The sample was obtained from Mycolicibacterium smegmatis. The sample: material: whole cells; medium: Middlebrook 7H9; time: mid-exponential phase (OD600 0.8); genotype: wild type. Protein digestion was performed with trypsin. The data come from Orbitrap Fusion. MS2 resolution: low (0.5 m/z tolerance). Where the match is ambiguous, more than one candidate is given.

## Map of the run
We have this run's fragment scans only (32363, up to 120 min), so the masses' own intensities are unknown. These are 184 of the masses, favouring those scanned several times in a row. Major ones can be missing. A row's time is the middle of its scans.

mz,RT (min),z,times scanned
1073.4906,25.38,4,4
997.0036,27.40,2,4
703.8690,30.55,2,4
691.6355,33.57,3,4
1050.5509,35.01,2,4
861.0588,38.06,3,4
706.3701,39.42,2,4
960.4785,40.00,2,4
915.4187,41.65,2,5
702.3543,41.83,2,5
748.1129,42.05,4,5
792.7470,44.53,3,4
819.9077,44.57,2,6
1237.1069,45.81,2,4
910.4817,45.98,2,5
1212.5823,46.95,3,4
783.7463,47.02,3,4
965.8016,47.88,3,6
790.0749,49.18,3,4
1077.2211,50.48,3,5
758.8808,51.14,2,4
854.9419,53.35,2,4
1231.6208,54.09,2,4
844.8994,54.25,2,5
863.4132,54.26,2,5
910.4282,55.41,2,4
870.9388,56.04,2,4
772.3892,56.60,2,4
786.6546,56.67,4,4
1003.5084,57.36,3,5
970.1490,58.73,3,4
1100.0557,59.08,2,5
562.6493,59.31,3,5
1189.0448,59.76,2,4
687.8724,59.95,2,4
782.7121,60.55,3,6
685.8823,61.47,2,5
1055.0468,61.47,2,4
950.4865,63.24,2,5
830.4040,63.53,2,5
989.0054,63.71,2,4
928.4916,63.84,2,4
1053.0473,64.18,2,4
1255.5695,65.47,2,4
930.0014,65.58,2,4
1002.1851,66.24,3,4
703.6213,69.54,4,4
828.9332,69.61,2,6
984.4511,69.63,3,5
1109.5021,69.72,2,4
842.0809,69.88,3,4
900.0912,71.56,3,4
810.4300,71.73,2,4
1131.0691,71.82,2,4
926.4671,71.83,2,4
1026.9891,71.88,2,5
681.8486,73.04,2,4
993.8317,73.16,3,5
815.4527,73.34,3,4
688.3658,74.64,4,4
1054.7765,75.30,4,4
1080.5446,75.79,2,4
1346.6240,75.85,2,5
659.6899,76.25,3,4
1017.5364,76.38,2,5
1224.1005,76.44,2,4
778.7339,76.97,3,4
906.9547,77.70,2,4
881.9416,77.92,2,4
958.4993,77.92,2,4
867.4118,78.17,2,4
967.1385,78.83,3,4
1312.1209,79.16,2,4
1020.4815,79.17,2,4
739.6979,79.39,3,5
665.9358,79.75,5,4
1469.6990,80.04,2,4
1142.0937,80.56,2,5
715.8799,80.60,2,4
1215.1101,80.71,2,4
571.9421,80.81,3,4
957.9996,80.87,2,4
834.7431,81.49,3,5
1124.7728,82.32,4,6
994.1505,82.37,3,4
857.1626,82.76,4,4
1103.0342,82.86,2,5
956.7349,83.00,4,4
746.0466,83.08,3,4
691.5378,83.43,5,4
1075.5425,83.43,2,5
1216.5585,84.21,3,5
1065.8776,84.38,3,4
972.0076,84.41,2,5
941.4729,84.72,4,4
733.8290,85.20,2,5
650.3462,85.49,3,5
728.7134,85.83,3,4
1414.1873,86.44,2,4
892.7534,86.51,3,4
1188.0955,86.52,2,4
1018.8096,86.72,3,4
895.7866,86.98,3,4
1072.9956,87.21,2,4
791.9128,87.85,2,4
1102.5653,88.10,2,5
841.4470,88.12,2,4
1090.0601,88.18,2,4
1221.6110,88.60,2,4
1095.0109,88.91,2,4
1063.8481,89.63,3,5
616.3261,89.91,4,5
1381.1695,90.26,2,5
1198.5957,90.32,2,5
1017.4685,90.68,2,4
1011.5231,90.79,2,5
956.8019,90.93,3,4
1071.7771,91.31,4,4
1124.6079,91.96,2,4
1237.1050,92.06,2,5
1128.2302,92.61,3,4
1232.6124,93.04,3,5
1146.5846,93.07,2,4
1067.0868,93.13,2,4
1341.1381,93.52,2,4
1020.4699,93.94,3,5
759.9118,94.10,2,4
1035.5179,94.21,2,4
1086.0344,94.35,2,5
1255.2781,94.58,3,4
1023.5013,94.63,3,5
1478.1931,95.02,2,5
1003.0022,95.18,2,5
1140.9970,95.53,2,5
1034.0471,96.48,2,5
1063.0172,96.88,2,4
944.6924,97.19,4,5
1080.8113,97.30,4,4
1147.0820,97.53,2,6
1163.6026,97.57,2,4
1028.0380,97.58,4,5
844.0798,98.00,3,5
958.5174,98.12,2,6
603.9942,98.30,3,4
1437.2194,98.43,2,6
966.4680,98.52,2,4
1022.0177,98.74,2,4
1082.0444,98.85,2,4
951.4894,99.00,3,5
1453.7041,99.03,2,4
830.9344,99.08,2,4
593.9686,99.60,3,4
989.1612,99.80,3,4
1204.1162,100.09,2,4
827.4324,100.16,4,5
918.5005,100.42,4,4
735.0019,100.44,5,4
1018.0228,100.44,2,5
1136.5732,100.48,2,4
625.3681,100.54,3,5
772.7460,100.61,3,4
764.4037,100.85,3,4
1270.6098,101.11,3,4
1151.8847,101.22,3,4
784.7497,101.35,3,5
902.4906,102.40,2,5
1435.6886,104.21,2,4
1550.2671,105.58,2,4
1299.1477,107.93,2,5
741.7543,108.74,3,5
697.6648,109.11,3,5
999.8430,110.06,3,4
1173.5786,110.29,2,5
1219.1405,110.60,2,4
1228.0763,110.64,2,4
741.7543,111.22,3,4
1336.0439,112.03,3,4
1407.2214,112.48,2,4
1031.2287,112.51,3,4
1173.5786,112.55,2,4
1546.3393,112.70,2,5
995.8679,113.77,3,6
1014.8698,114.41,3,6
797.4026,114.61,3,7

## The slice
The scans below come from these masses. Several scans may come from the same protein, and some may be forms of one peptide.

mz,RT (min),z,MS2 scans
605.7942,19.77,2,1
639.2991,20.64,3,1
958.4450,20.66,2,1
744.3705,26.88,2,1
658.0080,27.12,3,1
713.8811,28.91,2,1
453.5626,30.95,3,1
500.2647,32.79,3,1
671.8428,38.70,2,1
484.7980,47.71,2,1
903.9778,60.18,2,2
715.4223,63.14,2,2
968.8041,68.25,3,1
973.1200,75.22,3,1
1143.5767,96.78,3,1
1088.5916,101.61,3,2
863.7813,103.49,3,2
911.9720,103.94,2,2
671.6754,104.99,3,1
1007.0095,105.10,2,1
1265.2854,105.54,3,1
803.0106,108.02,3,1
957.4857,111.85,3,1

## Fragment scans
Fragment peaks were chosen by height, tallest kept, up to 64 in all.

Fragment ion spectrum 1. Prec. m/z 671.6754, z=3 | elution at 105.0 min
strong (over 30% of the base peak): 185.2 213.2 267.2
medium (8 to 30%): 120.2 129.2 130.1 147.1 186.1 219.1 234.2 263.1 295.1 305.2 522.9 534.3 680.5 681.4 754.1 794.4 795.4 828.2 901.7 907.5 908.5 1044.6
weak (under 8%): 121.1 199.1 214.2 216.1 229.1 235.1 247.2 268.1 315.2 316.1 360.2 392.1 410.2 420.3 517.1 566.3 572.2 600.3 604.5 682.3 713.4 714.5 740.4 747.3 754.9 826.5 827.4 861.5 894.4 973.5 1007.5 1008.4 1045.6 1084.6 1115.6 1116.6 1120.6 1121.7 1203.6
Labelled peaks:
| m/z | ion |
|---|---|
| 147.1 | y1 |
| 234.2 | y2 |
| 305.2 | y3 |
| 420.3 | y4 |
| 534.3 | y5 |
| 681.4 | y6 |
| 794.4 | y7 |
| 907.5 | y8 |
| 1044.6 | y9 |
| 522.9 | y9++ |
| 1115.6 | y10 |
| 680.5 | y12++ |
| 754.1 | y13++ |
| 827.4 | y14++ |
| 213.2 | b2 |
| 360.2 | b3 |
| 740.4 | b12++ |
| 129.2 | y1-H2O |
| 216.1 | y2-H2O |
| 185.2 | a2 |
| 120.2 | F immonium |
| 682.3 | y6 isotope |
| 795.4 | y7 isotope |
| 908.5 | y8 isotope |
| 1045.6 | y9 isotope |
Candidate: LVFFFDEAHLLFNDASK
Confidence: confident
Source protein: ATP/GTP-binding site motif A (MSMEI_4606, I7G5W6)

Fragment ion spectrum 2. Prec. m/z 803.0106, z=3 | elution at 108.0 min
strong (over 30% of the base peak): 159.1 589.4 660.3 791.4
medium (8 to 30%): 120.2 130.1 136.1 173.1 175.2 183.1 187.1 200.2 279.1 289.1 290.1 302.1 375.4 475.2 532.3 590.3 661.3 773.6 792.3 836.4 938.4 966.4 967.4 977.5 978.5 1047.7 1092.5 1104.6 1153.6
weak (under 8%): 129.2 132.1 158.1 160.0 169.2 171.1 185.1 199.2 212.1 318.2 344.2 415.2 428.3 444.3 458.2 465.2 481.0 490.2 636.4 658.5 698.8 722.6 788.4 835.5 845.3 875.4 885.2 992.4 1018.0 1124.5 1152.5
Labelled peaks:
| m/z | ion |
|---|---|
| 175.2 | y1 |
| 289.1 | y3 |
| 475.2 | y4 |
| 532.3 | y5 |
| 589.4 | y6 |
| 660.3 | y7 |
| 791.4 | y8 |
| 977.5 | y9 |
| 1092.5 | y10 |
| 173.1 | b2 |
| 444.3 | b4 |
| 835.5 | b7 |
| 966.4 | b8 |
| 1152.5 | b9 |
| 658.5 | b10++ |
| 938.4 | b15++ |
| 158.1 | y1-NH3 |
| 458.2 | y4-NH3 |
| 1124.5 | a9 |
| 120.2 | F immonium |
| 136.1 | Y immonium |
| 159.1 | W immonium |
| 590.3 | y6 isotope |
| 661.3 | y7 isotope |
| 792.3 | y8 isotope |
| 967.4 | b8 isotope |
| 978.5 | y9 isotope |
Candidate: GDDRPFFMWYDWMAGGWGGR
Confidence: confident
Source protein: N-methylhydantoinase (MSMEI_3878, I7GB01)

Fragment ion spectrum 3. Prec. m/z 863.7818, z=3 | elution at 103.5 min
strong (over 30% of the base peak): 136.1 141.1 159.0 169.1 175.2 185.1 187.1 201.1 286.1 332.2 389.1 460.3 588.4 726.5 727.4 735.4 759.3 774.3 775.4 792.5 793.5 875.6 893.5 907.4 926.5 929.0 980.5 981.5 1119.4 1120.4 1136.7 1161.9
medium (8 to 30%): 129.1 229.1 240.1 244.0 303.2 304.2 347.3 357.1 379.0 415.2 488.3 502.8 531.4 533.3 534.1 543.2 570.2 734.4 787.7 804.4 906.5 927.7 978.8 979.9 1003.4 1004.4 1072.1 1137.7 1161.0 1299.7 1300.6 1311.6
Labelled peaks:
| m/z | ion |
|---|---|
| 175.2 | y1 |
| 347.3 | y3 |
| 460.3 | y4 |
| 531.4 | y5 |
| 588.4 | y6 |
| 735.4 | y7 |
| 792.5 | y8 |
| 893.5 | y9 |
| 980.5 | y10 |
| 1136.7 | y12 |
| 1299.7 | y13 |
| 734.4 | y15++ |
| 187.1 | b2 |
| 286.1 | b3 |
| 415.2 | b4 |
| 543.2 | b5 |
| 926.5 | b9 |
| 169.1 | b2-H2O |
| 159.0 | a2 |
| 727.4 | b7 or b14++ |
| 136.1 | Y immonium |
| 793.5 | y8 isotope |
| 927.7 | b9 isotope |
| 1137.7 | y12 isotope |
| 1300.6 | y13 isotope |
Candidate: DAVEQLAQAPVPAYGVSTGFGALATR
Confidence: confident
Source protein: Histidine ammonia-lyase (hutH, A0QRN7)

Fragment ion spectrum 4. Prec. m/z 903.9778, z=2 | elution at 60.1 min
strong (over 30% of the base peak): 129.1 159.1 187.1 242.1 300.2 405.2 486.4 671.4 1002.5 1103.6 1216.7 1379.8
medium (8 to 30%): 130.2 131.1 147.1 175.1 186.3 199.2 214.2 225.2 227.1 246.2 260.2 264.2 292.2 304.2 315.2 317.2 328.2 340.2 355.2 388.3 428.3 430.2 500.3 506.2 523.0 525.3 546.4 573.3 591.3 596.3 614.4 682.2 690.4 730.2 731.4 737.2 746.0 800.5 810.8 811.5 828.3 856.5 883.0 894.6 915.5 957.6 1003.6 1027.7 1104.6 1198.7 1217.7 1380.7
Labelled peaks:
| m/z | ion |
|---|---|
| 147.1 | y1 |
| 260.2 | y2 |
| 486.4 | y4 |
| 614.4 | y5 |
| 671.4 | y6 |
| 800.5 | y7 |
| 915.5 | y8 |
| 1002.5 | y9 |
| 1103.6 | y10 |
| 1216.7 | y11 |
| 1379.8 | y12 |
| 690.4 | y12++ |
| 187.1 | b2 |
| 300.2 | b3 |
| 428.3 | b4 |
| 591.3 | b5 |
| 129.1 | y1-H2O |
| 242.1 | y2-H2O |
| 1198.7 | y11-H2O |
| 573.3 | b5-H2O |
| 159.1 | a2 |
| 1003.6 | y9 isotope |
| 1104.6 | y10 isotope |
| 1217.7 | y11 isotope |
| 1380.7 | y12 isotope |
Candidate: SVIQYLTSDEGKPELK
Confidence: confident
Source protein: ATP/GTP-binding site motif A (MSMEI_4606, I7G5W6)

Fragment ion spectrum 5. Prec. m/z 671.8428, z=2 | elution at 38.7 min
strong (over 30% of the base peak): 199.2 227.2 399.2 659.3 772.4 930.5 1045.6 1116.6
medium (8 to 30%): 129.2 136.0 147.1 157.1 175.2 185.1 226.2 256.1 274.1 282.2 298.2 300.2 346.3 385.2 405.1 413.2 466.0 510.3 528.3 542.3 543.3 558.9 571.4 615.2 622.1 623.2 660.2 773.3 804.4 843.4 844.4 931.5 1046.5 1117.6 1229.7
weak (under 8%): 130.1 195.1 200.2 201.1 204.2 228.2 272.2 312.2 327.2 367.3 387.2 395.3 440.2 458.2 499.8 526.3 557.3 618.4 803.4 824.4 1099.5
Labelled peaks:
| m/z | ion |
|---|---|
| 175.2 | y1 |
| 312.2 | y2 |
| 399.2 | y3 |
| 528.3 | y4 |
| 659.3 | y5 |
| 772.4 | y6 |
| 843.4 | y7 |
| 930.5 | y8 |
| 466.0 | y8++ |
| 1045.6 | y9 |
| 1116.6 | y10 |
| 558.9 | y10++ |
| 1229.7 | y11 |
| 227.2 | b2 |
| 298.2 | b3 |
| 413.2 | b4 |
| 571.4 | b6 |
| 157.1 | y1-H2O |
| 510.3 | y4-H2O |
| 1099.5 | y10-NH3 |
| 395.3 | b4-H2O |
| 199.2 | a2 |
| 385.2 | a4 |
| 660.2 | y5 isotope |
| 773.3 | y6 isotope |
| 844.4 | y7 isotope |
| 931.5 | y8 isotope |
| 1046.5 | y9 isotope |
| 1117.6 | y10 isotope |
Candidate: LLADSAIMESHR
Confidence: confident
Source protein: Histidine ammonia-lyase (hutH, A0QRN7)

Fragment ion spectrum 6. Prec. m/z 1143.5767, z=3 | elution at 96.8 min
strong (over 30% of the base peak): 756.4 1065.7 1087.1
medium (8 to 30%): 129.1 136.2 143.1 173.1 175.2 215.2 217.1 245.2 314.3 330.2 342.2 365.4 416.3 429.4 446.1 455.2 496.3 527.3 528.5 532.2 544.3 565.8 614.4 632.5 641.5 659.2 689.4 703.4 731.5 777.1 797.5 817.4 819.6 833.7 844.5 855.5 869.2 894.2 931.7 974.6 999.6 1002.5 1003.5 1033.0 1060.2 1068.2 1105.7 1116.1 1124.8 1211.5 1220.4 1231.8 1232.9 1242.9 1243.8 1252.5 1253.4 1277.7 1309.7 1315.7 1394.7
Labelled peaks:
| m/z | ion |
|---|---|
| 175.2 | y1 |
| 416.3 | y3 |
| 632.5 | y5 |
| 731.5 | y6 |
| 844.5 | y7 |
| 931.7 | y8 |
| 1002.5 | y9 |
| 1231.8 | y11 |
| 1394.7 | y12 |
| 1068.2 | y19++ |
| 1252.5 | y23++ |
| 1309.7 | y24++ |
| 1087.1 | y30+++ |
| 1124.8 | y31+++ |
| 365.4 | b4 |
| 527.3 | y4-H2O |
| 528.5 | y4-NH3 |
| 614.4 | y5-H2O |
| 143.1 | a2 |
| 136.2 | Y immonium |
| 1232.9 | y11 isotope |
Candidate: GLPPFLADDPGVDSGHM(ox)IAQYTQASIVSELKR
Confidence: probable
Source protein: Histidine ammonia-lyase (hutH, A0QRN7)

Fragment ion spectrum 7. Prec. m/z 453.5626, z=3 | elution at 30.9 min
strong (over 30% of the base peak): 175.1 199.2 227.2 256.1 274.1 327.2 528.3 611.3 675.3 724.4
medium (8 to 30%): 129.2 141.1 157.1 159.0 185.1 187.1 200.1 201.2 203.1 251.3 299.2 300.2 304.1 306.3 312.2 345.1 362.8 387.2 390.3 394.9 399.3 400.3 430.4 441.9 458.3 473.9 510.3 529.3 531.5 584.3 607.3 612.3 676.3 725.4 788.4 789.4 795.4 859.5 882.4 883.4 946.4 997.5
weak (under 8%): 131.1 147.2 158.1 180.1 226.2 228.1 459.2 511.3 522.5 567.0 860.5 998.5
Compared with scan 5, this peptide measures about 15.99 Da heavier. Shared peaks include that scan's b2, y1, y2, y3 and y4. Shifted by that mass, divided by the ion's charge: scan 5's y5 to 675.3, y6 to 788.4, y7 to 859.5, y8 to 946.4, y8++ to 473.9.
Labelled peaks:
| m/z | ion |
|---|---|
| 175.1 | y1 |
| 312.2 | y2 |
| 399.3 | y3 |
| 528.3 | y4 |
| 675.3 | y5 |
| 788.4 | y6 |
| 394.9 | y6++ |
| 859.5 | y7 |
| 430.4 | y7++ |
| 946.4 | y8 |
| 473.9 | y8++ |
| 531.5 | y9++ |
| 567.0 | y10++ |
| 227.2 | b2 |
| 199.2 | a2 |
| 400.3 | y3 isotope |
| 529.3 | y4 isotope |
| 676.3 | y5 isotope |
| 789.4 | y6 isotope |
| 860.5 | y7 isotope |
Candidate: LLADSAIM(ox)ESHR
Confidence: confident
Source protein: Histidine ammonia-lyase (hutH, A0QRN7)

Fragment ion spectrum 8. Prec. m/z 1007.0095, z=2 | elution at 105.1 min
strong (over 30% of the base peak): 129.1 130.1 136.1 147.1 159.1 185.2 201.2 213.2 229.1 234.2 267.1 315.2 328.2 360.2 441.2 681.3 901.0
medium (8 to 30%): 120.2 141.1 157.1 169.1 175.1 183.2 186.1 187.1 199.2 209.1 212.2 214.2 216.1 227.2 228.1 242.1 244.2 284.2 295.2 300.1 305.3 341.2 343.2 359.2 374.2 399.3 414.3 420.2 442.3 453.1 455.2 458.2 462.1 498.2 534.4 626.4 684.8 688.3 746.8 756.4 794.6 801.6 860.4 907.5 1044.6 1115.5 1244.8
Same neutral mass as scan 1, in a different charge state and at about the same time. Shared peaks include scan 1's y3, y4, y5, y6, y7, y8, y9 and y10.
Labelled peaks:
| m/z | ion |
|---|---|
| 147.1 | y1 |
| 234.2 | y2 |
| 305.3 | y3 |
| 420.2 | y4 |
| 534.4 | y5 |
| 681.3 | y6 |
| 794.6 | y7 |
| 907.5 | y8 |
| 1044.6 | y9 |
| 1115.5 | y10 |
| 1244.8 | y11 |
| 901.0 | y15++ |
| 213.2 | b2 |
| 360.2 | b3 |
| 129.1 | y1-H2O |
| 216.1 | y2-H2O |
| 185.2 | a2 |
| 626.4 | a5 |
| 120.2 | F immonium |
Candidate: LVFFFDEAHLLFNDASK
Confidence: confident
Source protein: ATP/GTP-binding site motif A (MSMEI_4606, I7G5W6)

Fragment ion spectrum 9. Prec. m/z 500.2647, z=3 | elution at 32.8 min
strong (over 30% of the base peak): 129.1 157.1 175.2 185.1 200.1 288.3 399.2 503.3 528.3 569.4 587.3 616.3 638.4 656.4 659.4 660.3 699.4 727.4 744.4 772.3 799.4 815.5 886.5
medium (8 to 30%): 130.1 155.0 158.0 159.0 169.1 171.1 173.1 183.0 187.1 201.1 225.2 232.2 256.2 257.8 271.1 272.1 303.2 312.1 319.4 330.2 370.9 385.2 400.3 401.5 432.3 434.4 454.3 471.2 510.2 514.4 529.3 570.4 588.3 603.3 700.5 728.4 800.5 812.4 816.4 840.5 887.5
Relative to scan 5, the neutral mass is about 156.10 Da heavier. Recurring here: that scan's y1, y2, y3, y4, y5 and y6. Moved by the same mass: scan 5's b3 to 454.3 (b4 here), b4 to 569.4 (b5 here), b6 to 727.4 (b7 here).
Labelled peaks:
| m/z | ion |
|---|---|
| 175.2 | y1 |
| 312.1 | y2 |
| 399.2 | y3 |
| 200.1 | y3++ |
| 528.3 | y4 |
| 659.4 | y5 |
| 330.2 | y5++ |
| 772.3 | y6 |
| 454.3 | b4 |
| 569.4 | b5 |
| 656.4 | b6 |
| 727.4 | b7 |
| 840.5 | b8 |
| 157.1 | y1-H2O |
| 129.1 | a1 |
| 529.3 | y4 isotope |
| 570.4 | b5 isotope |
| 660.3 | y5 isotope |
| 728.4 | b7 isotope |
Candidate: RLLADSAIMESHR
Confidence: confident
Source protein: Histidine ammonia-lyase (hutH, A0QRN7)

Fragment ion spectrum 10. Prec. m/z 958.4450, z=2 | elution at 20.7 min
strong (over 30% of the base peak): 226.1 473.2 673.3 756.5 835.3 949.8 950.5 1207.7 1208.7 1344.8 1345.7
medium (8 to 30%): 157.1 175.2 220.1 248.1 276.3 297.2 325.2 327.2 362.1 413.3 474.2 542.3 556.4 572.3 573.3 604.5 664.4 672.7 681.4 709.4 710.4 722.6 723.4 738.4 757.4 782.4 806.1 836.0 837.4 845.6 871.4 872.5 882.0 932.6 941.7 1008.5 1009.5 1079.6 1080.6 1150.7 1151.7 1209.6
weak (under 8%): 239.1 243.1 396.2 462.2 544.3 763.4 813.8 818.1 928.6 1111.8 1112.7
Labelled peaks:
| m/z | ion |
|---|---|
| 175.2 | y1 |
| 276.3 | y2 |
| 413.3 | y3 |
| 542.3 | y4 |
| 756.5 | y6 |
| 871.4 | y7 |
| 1008.5 | y8 |
| 1079.6 | y9 |
| 1150.7 | y10 |
| 1207.7 | y11 |
| 604.5 | y11++ |
| 1344.8 | y12 |
| 673.3 | y12++ |
| 722.6 | y13++ |
| 835.3 | y15++ |
| 248.1 | b2 |
| 473.2 | b4 |
| 572.3 | b5 |
| 709.4 | b6 |
| 837.4 | b8 |
| 157.1 | y1-H2O |
| 396.2 | y3-NH3 |
| 327.2 | b3-H2O |
| 220.1 | a2 |
| 544.3 | a5 |
| 681.4 | a6 |
| 738.4 | a7 or y6-H2O |
| 949.8 | parent-H2O++ |
| 474.2 | b4 isotope |
| 573.3 | b5 isotope |
| 757.4 | y6 isotope |
| 872.5 | y7 isotope |
| 1080.6 | y9 isotope |
| 1208.7 | y11 isotope |
| 1345.7 | y12 isotope |
Candidate: C(cam)SPQVHGAAHDTLEHTR
Confidence: confident
Source protein: Histidine ammonia-lyase (hutH, A0QRN7)

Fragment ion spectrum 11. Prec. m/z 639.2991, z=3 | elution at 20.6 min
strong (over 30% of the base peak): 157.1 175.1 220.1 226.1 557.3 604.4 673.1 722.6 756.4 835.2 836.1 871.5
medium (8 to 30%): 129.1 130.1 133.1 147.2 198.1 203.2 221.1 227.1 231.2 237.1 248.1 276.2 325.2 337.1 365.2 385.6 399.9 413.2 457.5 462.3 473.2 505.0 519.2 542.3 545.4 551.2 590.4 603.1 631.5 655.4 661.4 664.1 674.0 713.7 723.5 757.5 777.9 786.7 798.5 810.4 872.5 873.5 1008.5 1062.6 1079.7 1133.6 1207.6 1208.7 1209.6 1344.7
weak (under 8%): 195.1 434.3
The same neutral mass as scan 10, in a different charge state and at about the same time. Shared peaks include that scan's y8, y9, y11, y11++, y12, y12++, y13++ and y15++.
Labelled peaks:
| m/z | ion |
|---|---|
| 175.1 | y1 |
| 276.2 | y2 |
| 413.2 | y3 |
| 542.3 | y4 |
| 655.4 | y5 |
| 756.4 | y6 |
| 871.5 | y7 |
| 1008.5 | y8 |
| 505.0 | y8++ |
| 337.1 | y8+++ |
| 1079.7 | y9 |
| 1207.6 | y11 |
| 604.4 | y11++ |
| 1344.7 | y12 |
| 673.1 | y12++ |
| 722.6 | y13++ |
| 786.7 | y14++ |
| 835.2 | y15++ |
| 557.3 | y15+++ |
| 248.1 | b2 |
| 473.2 | b4 |
| 631.5 | b12++ |
| 157.1 | y1-H2O |
| 1062.6 | y9-NH3 |
| 133.1 | a1 |
| 220.1 | a2 |
| 757.5 | y6 isotope |
| 872.5 | y7 isotope |
| 1208.7 | y11 isotope |
Candidate: C(cam)SPQVHGAAHDTLEHTR
Confidence: confident
Source protein: Histidine ammonia-lyase (hutH, A0QRN7)

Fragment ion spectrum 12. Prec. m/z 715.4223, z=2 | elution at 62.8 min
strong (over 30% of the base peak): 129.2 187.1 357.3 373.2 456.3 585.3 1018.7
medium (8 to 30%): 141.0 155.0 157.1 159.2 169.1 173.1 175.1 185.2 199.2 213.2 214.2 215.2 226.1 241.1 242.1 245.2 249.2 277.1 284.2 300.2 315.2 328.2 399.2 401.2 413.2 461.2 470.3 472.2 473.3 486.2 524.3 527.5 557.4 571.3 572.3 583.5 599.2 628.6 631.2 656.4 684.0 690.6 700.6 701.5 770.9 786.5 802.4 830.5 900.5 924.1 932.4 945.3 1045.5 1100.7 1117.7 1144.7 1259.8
Labelled peaks:
| m/z | ion |
|---|---|
| 175.1 | y1 |
| 401.2 | y3 |
| 557.4 | y5 |
| 628.6 | y6 |
| 830.5 | y8 |
| 1018.7 | y10 |
| 1117.7 | y11 |
| 185.2 | b2 |
| 701.5 | b8 |
| 802.4 | b9 |
| 1100.7 | y11-NH3 |
| 157.1 | a2 or y1-H2O |
Candidate: ALGAVSTTTAGVILR
Confidence: probable
Source protein: ATP/GTP-binding site motif A (MSMEI_4606, I7G5W6)

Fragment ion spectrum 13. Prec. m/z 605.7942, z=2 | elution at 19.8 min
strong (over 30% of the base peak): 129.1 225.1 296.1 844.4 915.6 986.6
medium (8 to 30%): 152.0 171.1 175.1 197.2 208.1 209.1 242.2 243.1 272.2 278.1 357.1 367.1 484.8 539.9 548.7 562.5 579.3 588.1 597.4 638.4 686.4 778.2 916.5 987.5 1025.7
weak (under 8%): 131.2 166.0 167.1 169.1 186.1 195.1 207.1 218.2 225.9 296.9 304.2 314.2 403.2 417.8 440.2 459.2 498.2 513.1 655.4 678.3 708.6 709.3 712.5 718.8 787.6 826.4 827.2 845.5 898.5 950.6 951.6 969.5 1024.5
Labelled peaks:
| m/z | ion |
|---|---|
| 175.1 | y1 |
| 304.2 | y2 |
| 403.2 | y3 |
| 686.4 | y6 |
| 787.6 | y7 |
| 844.4 | y8 |
| 915.6 | y9 |
| 986.6 | y10 |
| 562.5 | y11++ |
| 225.1 | b2 |
| 296.1 | b3 |
| 367.1 | b4 |
| 826.4 | y8-H2O |
| 898.5 | y9-NH3 |
| 969.5 | y10-NH3 |
| 484.8 | y10-H2O++ |
| 207.1 | b2-H2O |
| 208.1 | b2-NH3 |
| 278.1 | b3-H2O |
| 197.2 | a2 |
| 845.5 | y8 isotope |
| 916.5 | y9 isotope |
| 987.5 | y10 isotope |
Candidate: SHAAGTGPEVER
Confidence: confident
Source protein: Histidine ammonia-lyase (hutH, A0QRN7)

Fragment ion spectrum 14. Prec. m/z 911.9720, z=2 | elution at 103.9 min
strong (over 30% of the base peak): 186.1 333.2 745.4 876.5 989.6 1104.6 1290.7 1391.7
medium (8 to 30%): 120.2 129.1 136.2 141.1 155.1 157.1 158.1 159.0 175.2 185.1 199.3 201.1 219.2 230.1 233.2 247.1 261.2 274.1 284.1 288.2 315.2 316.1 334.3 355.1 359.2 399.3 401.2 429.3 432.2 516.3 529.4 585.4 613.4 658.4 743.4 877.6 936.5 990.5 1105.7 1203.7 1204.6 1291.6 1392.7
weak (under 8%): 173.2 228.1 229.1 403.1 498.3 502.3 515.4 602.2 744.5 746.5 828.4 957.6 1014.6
Labelled peaks:
| m/z | ion |
|---|---|
| 175.2 | y1 |
| 288.2 | y2 |
| 401.2 | y3 |
| 529.4 | y4 |
| 658.4 | y5 |
| 745.4 | y6 |
| 876.5 | y7 |
| 989.6 | y8 |
| 1104.6 | y9 |
| 1203.7 | y10 |
| 1290.7 | y11 |
| 1391.7 | y12 |
| 186.1 | b2 |
| 333.2 | b3 |
| 432.2 | b4 |
| 157.1 | y1-H2O |
| 315.2 | b3-H2O |
| 515.4 | b5-H2O |
| 516.3 | b5-NH3 |
| 602.2 | b6-H2O |
| 158.1 | a2 or y1-NH3 |
| 120.2 | F immonium |
| 746.5 | y6 isotope |
| 877.6 | y7 isotope |
| 990.5 | y8 isotope |
| 1105.7 | y9 isotope |
| 1204.6 | y10 isotope |
| 1291.6 | y11 isotope |
| 1392.7 | y12 isotope |
Candidate: NAFVTSVDLMSEQILR
Confidence: confident
Source protein: N-methylhydantoinase (MSMEI_3878, I7GB01)

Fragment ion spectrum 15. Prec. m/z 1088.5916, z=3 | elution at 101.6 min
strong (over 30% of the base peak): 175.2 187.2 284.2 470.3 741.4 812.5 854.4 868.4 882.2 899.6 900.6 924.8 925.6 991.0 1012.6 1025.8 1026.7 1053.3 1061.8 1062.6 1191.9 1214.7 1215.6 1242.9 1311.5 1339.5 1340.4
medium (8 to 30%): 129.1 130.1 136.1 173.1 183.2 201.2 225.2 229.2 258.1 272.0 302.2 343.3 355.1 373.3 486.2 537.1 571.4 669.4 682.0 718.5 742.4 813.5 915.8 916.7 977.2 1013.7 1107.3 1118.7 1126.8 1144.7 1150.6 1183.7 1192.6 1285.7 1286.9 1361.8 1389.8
Labelled peaks:
| m/z | ion |
|---|---|
| 175.2 | y1 |
| 373.3 | y3 |
| 187.2 | y3++ |
| 470.3 | y4 |
| 571.4 | y5 |
| 741.4 | y7 |
| 812.5 | y8 |
| 899.6 | y9 |
| 1012.6 | y10 |
| 1214.7 | y12 |
| 1285.7 | y13 |
| 1191.9 | y23++ |
| 1339.5 | y26++ |
| 1389.8 | y27++ |
| 201.2 | b2 |
| 302.2 | b3 |
| 486.2 | b5 |
| 868.4 | b17++ |
| 924.8 | b18++ |
| 1025.8 | b20++ |
| 1126.8 | b22++ |
| 355.1 | y3-H2O |
| 183.2 | b2-H2O |
| 173.1 | a2 |
| 915.8 | b18-H2O++ or y18++ |
| 742.4 | y7 isotope |
| 813.5 | y8 isotope |
| 900.6 | y9 isotope |
| 1013.7 | y10 isotope |
| 1215.6 | y12 isotope |
Candidate: LSTLATGHTGIRPQTAELMAAMLSAGITPVVR
Confidence: confident
Source protein: Histidine ammonia-lyase (hutH, A0QRN7)

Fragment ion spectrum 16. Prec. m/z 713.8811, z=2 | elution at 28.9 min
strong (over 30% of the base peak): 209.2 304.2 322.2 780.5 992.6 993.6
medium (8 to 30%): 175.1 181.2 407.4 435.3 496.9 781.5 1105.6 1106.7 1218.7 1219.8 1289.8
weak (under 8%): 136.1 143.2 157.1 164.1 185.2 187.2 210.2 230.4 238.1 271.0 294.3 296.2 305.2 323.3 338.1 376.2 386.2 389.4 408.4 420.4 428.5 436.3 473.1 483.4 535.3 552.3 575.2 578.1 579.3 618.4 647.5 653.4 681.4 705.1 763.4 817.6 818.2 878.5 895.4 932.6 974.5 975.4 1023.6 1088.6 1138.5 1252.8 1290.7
Labelled peaks:
| m/z | ion |
|---|---|
| 175.1 | y1 |
| 579.3 | y5 |
| 780.5 | y8 |
| 992.6 | y10 |
| 496.9 | y10++ |
| 1105.6 | y11 |
| 1218.7 | y12 |
| 1289.8 | y13 |
| 209.2 | b2 |
| 322.2 | b3 |
| 435.3 | b4 |
| 647.5 | b6 |
| 1252.8 | b13 |
| 157.1 | y1-H2O |
| 618.4 | y6-H2O |
| 878.5 | y9-NH3 |
| 975.4 | y10-NH3 |
| 1088.6 | y11-NH3 |
| 304.2 | b3-H2O |
| 181.2 | a2 |
| 407.4 | a4 or y3-H2O |
| 705.1 | parent-H2O++ |
| 436.3 | b4 isotope |
| 781.5 | y8 isotope |
| 993.6 | y10 isotope |
| 1106.7 | y11 isotope |
| 1219.8 | y12 isotope |
| 1290.7 | y13 isotope |
Candidate: HAIIPDSGGPGLHR
Confidence: confident
Source protein: N-methylhydantoinase (MSMEI_3878, I7GB01)

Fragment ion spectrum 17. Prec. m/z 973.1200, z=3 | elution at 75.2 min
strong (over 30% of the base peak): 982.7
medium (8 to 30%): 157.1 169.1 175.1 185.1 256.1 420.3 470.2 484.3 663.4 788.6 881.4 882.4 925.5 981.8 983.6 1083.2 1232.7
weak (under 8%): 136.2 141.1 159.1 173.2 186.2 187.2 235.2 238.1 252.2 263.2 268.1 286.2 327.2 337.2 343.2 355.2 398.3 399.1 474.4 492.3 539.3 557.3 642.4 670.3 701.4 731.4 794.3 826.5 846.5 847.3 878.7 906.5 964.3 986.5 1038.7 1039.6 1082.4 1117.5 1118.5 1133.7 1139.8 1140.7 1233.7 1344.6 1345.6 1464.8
Labelled peaks:
| m/z | ion |
|---|---|
| 175.1 | y1 |
| 420.3 | y4 |
| 663.4 | y6 |
| 794.3 | y7 |
| 881.4 | y8 |
| 1117.5 | y10 |
| 846.5 | y15++ |
| 981.8 | y18++ |
| 1038.7 | y19++ |
| 185.1 | b2 |
| 286.2 | b3 |
| 1344.6 | y12-NH3 |
| 268.1 | b3-H2O |
| 355.2 | a4 |
| 157.1 | y1-H2O or a2 |
| 1232.7 | y23++ or y11 |
| 159.1 | W immonium |
| 882.4 | y8 isotope |
| 1118.5 | y10 isotope |
| 1345.6 | y12-NH3 isotope |
Candidate: LATPASVDSIPSSAMQEDHVSMGWSSAR
Confidence: confident
Source protein: Histidine ammonia-lyase (hutH, A0QRN7)

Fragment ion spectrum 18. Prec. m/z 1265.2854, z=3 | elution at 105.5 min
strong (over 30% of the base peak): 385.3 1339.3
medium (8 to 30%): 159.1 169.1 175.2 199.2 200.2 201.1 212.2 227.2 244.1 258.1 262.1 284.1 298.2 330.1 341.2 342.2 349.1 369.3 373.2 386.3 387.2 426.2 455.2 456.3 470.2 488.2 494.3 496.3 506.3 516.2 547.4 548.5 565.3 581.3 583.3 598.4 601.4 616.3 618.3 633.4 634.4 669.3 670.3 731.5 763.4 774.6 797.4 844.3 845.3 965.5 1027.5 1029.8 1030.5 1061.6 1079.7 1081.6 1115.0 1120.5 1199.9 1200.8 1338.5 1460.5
Labelled peaks:
| m/z | ion |
|---|---|
| 175.2 | y1 |
| 385.3 | y3 |
| 965.5 | y20++ |
| 1029.8 | y21++ |
| 1115.0 | y23++ |
| 1338.5 | y27++ |
| 159.1 | b2 |
| 488.2 | b5 |
| 616.3 | b6 |
| 763.4 | b7 |
| 212.2 | b3-H2O |
| 341.2 | b4-H2O |
| 470.2 | b5-H2O |
| 386.3 | y3 isotope |
Candidate: GTAEEQFLGSVFSNVAVQAGDTFERPSAGGGGLGDPLR
Confidence: probable
Source protein: N-methylhydantoinase (MSMEI_3878, I7GB01)

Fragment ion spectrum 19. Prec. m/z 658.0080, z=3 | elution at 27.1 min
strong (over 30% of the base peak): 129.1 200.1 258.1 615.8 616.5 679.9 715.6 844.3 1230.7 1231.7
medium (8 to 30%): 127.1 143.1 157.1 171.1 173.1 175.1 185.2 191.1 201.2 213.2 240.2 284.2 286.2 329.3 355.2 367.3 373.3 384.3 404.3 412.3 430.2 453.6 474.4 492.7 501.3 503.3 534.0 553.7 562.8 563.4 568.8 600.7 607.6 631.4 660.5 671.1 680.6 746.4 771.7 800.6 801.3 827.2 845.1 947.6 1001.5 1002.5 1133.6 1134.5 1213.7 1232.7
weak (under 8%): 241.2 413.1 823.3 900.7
Labelled peaks:
| m/z | ion |
|---|---|
| 175.1 | y1 |
| 404.3 | y3 |
| 503.3 | y4 |
| 631.4 | y5 |
| 746.4 | y6 |
| 947.6 | y8 |
| 474.4 | y8++ |
| 1133.6 | y10 |
| 1230.7 | y11 |
| 615.8 | y11++ |
| 679.9 | y12++ |
| 453.6 | y12+++ |
| 715.6 | y13++ |
| 800.6 | y15++ |
| 844.3 | y16++ |
| 900.7 | y17++ |
| 173.1 | b2 |
| 286.2 | b3 |
| 373.3 | b4 |
| 430.2 | b5 |
| 355.2 | b4-H2O |
| 412.3 | b5-H2O |
| 258.1 | a3 |
| 1134.5 | y10 isotope |
| 1231.7 | y11 isotope |
Candidate: GDLSGLAKPGESNDKVTQR
Confidence: confident
Source protein: ATP/GTP-binding site motif A (MSMEI_4606, I7G5W6)

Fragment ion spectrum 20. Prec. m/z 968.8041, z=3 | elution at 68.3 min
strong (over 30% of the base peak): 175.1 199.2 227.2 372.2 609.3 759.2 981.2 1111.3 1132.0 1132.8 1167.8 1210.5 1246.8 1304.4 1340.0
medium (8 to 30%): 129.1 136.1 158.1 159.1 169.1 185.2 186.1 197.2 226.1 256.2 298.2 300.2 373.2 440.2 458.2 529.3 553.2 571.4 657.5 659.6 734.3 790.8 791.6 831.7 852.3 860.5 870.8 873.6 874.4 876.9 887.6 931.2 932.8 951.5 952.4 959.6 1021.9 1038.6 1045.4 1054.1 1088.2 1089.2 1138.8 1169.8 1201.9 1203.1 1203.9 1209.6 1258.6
Relative to scan 5, the neutral mass is about 1561.72 Da heavier. Recurring here: that scan's b2, b3, b6 and y1. Shifted by that mass, divided by the ion's charge: scan 5's y8++ to 1246.8 (y22++ here), y10++ to 1340.0 (y24++ here).
Labelled peaks:
| m/z | ion |
|---|---|
| 175.1 | y1 |
| 609.3 | y5 |
| 852.3 | y7 |
| 951.5 | y8 |
| 790.8 | y14++ |
| 981.2 | y17++ |
| 1045.4 | y18++ |
| 1111.3 | y19++ |
| 1167.8 | y20++ |
| 1203.1 | y21++ |
| 1246.8 | y22++ |
| 831.7 | y22+++ |
| 1304.4 | y23++ |
| 1340.0 | y24++ |
| 931.2 | y25+++ |
| 227.2 | b2 |
| 298.2 | b3 |
| 571.4 | b6 |
| 158.1 | y1-NH3 |
| 199.2 | a2 |
| 136.1 | Y immonium |
Candidate: LLADSAIMESHRGPDC(cam)TVVQDAYSLR
Confidence: confident
Source protein: Histidine ammonia-lyase (hutH, A0QRN7)

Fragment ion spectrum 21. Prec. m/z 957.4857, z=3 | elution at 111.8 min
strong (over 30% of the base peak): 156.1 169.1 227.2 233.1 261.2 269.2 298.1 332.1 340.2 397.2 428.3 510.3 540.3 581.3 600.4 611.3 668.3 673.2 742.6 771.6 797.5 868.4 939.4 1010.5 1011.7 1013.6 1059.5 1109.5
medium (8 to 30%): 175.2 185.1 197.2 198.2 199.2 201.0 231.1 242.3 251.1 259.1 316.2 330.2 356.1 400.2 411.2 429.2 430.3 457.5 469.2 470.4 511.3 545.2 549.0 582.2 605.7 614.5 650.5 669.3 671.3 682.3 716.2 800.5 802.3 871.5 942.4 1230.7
Labelled peaks:
| m/z | ion |
|---|---|
| 156.1 | y1 |
| 269.2 | y2 |
| 340.2 | y3 |
| 397.2 | y4 |
| 199.2 | y4++ |
| 510.3 | y5 |
| 581.3 | y6 |
| 668.3 | y7 |
| 797.5 | y8 |
| 868.4 | y9 |
| 939.4 | y10 |
| 470.4 | y10++ |
| 1010.5 | y11 |
| 1109.5 | y12 |
| 261.2 | b2 |
| 332.1 | b3 |
| 671.3 | b6 |
| 800.5 | b7 |
| 871.5 | b8 |
| 942.4 | b9 |
| 1013.6 | b10 |
| 251.1 | y2-H2O |
| 650.5 | y7-H2O |
| 411.2 | b4-H2O |
| 540.3 | b5-H2O |
| 771.6 | b16-H2O++ |
| 233.1 | a2 |
| 669.3 | y7 isotope |
Candidate: FLAPEIEAAATMVGTGAMVAAAESAIGALH
Confidence: confident
Source protein: Histidine ammonia-lyase (hutH, A0QRN7)

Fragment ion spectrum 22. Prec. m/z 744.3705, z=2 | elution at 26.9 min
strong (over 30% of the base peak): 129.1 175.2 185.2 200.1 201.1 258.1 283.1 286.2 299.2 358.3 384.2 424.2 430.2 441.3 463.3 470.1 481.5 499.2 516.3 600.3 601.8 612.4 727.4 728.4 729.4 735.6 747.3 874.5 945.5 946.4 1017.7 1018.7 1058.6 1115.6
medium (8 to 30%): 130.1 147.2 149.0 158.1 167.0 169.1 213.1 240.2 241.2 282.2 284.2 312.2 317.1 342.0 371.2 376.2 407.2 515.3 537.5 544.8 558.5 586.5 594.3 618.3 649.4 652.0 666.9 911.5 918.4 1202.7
Compared with scan 19, the neutral mass is about 484.28 Da lighter. The peaks in common include that scan's b3 and b5. Moved by the same mass, divided by the ion's charge: scan 19's y5 to 147.2 (y1 here), y8 to 463.3 (y4 here), y10 to 649.4 (y6 here), y15++ to 558.5 (y11++ here), y16++ to 601.8 (y12++ here).
Labelled peaks:
| m/z | ion |
|---|---|
| 147.2 | y1 |
| 376.2 | y3 |
| 463.3 | y4 |
| 649.4 | y6 |
| 874.5 | y8 |
| 945.5 | y9 |
| 1058.6 | y10 |
| 1115.6 | y11 |
| 558.5 | y11++ |
| 1202.7 | y12 |
| 601.8 | y12++ |
| 286.2 | b3 |
| 430.2 | b5 |
| 129.1 | y1-H2O |
| 258.1 | a3 |
| 515.3 | a6 |
| 735.6 | parent-H2O++ |
| 946.4 | y9 isotope |
Candidate: GDLSGLAKPGESNDK
Confidence: confident
Source protein: ATP/GTP-binding site motif A (MSMEI_4606, I7G5W6)

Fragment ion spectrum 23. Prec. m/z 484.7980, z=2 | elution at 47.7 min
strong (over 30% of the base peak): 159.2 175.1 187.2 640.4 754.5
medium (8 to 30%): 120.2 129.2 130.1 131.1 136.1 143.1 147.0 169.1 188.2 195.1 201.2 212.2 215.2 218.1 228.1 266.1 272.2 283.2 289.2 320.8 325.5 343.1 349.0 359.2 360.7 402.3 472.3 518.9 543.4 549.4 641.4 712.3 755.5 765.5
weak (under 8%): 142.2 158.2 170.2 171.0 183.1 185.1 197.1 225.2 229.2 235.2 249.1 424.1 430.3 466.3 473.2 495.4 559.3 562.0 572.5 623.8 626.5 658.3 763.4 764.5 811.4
Labelled peaks:
| m/z | ion |
|---|---|
| 175.1 | y1 |
| 359.2 | y3 |
| 472.3 | y4 |
| 543.4 | y5 |
| 272.2 | y5++ |
| 640.4 | y6 |
| 320.8 | y6++ |
| 754.5 | y7 |
| 215.2 | b2 |
| 158.2 | y1-NH3 |
| 197.1 | b2-H2O |
| 187.2 | a2 |
| 641.4 | y6 isotope |
| 755.5 | y7 isotope |
Candidate: TINPALALR
Confidence: confident
Source protein: Nitrilase/cyanide hydratase and apolipoprotein N-acyltransferase (MSMEG_3347, A0QXL6)

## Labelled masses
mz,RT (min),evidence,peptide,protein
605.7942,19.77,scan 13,SHAAGTGPEVER,hutH
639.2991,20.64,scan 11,C(cam)SPQVHGAAHDTLEHTR,hutH
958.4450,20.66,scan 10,C(cam)SPQVHGAAHDTLEHTR,hutH
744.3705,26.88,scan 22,GDLSGLAKPGESNDK,ATP/GTP-binding site motif A (I7G5W6)
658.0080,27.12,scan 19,GDLSGLAKPGESNDKVTQR,ATP/GTP-binding site motif A (I7G5W6)
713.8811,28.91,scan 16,HAIIPDSGGPGLHR,N-methylhydantoinase (I7GB01)
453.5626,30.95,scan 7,LLADSAIM(ox)ESHR,hutH
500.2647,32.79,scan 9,RLLADSAIMESHR,hutH
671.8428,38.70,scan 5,LLADSAIMESHR,hutH
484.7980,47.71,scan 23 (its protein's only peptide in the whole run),TINPALALR,Nitrilase/cyanide hydratase and apolipoprotein N-acyltransferase (A0QXL6) (rests on one peptide)
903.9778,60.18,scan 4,SVIQYLTSDEGKPELK,ATP/GTP-binding site motif A (I7G5W6)
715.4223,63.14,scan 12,ALGAVSTTTAGVILR,ATP/GTP-binding site motif A (I7G5W6)
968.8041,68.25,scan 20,LLADSAIMESHRGPDC(cam)TVVQDAYSLR,hutH
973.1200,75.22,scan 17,LATPASVDSIPSSAMQEDHVSMGWSSAR,hutH
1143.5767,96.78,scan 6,GLPPFLADDPGVDSGHM(ox)IAQYTQASIVSELKR,hutH
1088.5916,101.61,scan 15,LSTLATGHTGIRPQTAELMAAMLSAGITPVVR,hutH
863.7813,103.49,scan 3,DAVEQLAQAPVPAYGVSTGFGALATR,hutH
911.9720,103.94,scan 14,NAFVTSVDLMSEQILR,N-methylhydantoinase (I7GB01)
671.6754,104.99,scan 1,LVFFFDEAHLLFNDASK,ATP/GTP-binding site motif A (I7G5W6)
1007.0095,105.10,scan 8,LVFFFDEAHLLFNDASK,ATP/GTP-binding site motif A (I7G5W6)
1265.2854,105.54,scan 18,GTAEEQFLGSVFSNVAVQAGDTFERPSAGGGGLGDPLR,N-methylhydantoinase (I7GB01)
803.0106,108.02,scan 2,GDDRPFFMWYDWMAGGWGGR,N-methylhydantoinase (I7GB01)
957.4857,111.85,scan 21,FLAPEIEAAATMVGTGAMVAAAESAIGALH,hutH

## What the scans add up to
- Scans 1, 4, 8, 12, 19 and 22: 5 peptides of ATP/GTP-binding site motif A (MSMEI_4606, I7G5W6). These scans cover residues 173-191, 268-298 and 374-390 of its 609 residues.
- Scans 2, 14, 16 and 18: 4 peptides of N-methylhydantoinase (MSMEI_3878, I7GB01). These scans cover residues 21-36, 385-404, 440-453 and 502-539 of its 656 residues.
- Scans 3, 5, 6, 7, 9, 10, 11, 13, 15, 17, 20 and 21: 10 peptides of Histidine ammonia-lyase (hutH, A0QRN7). These scans cover residues 43-68, 85-96, 107-138, 262-305, 371-430 and 485-514 of its 514 residues.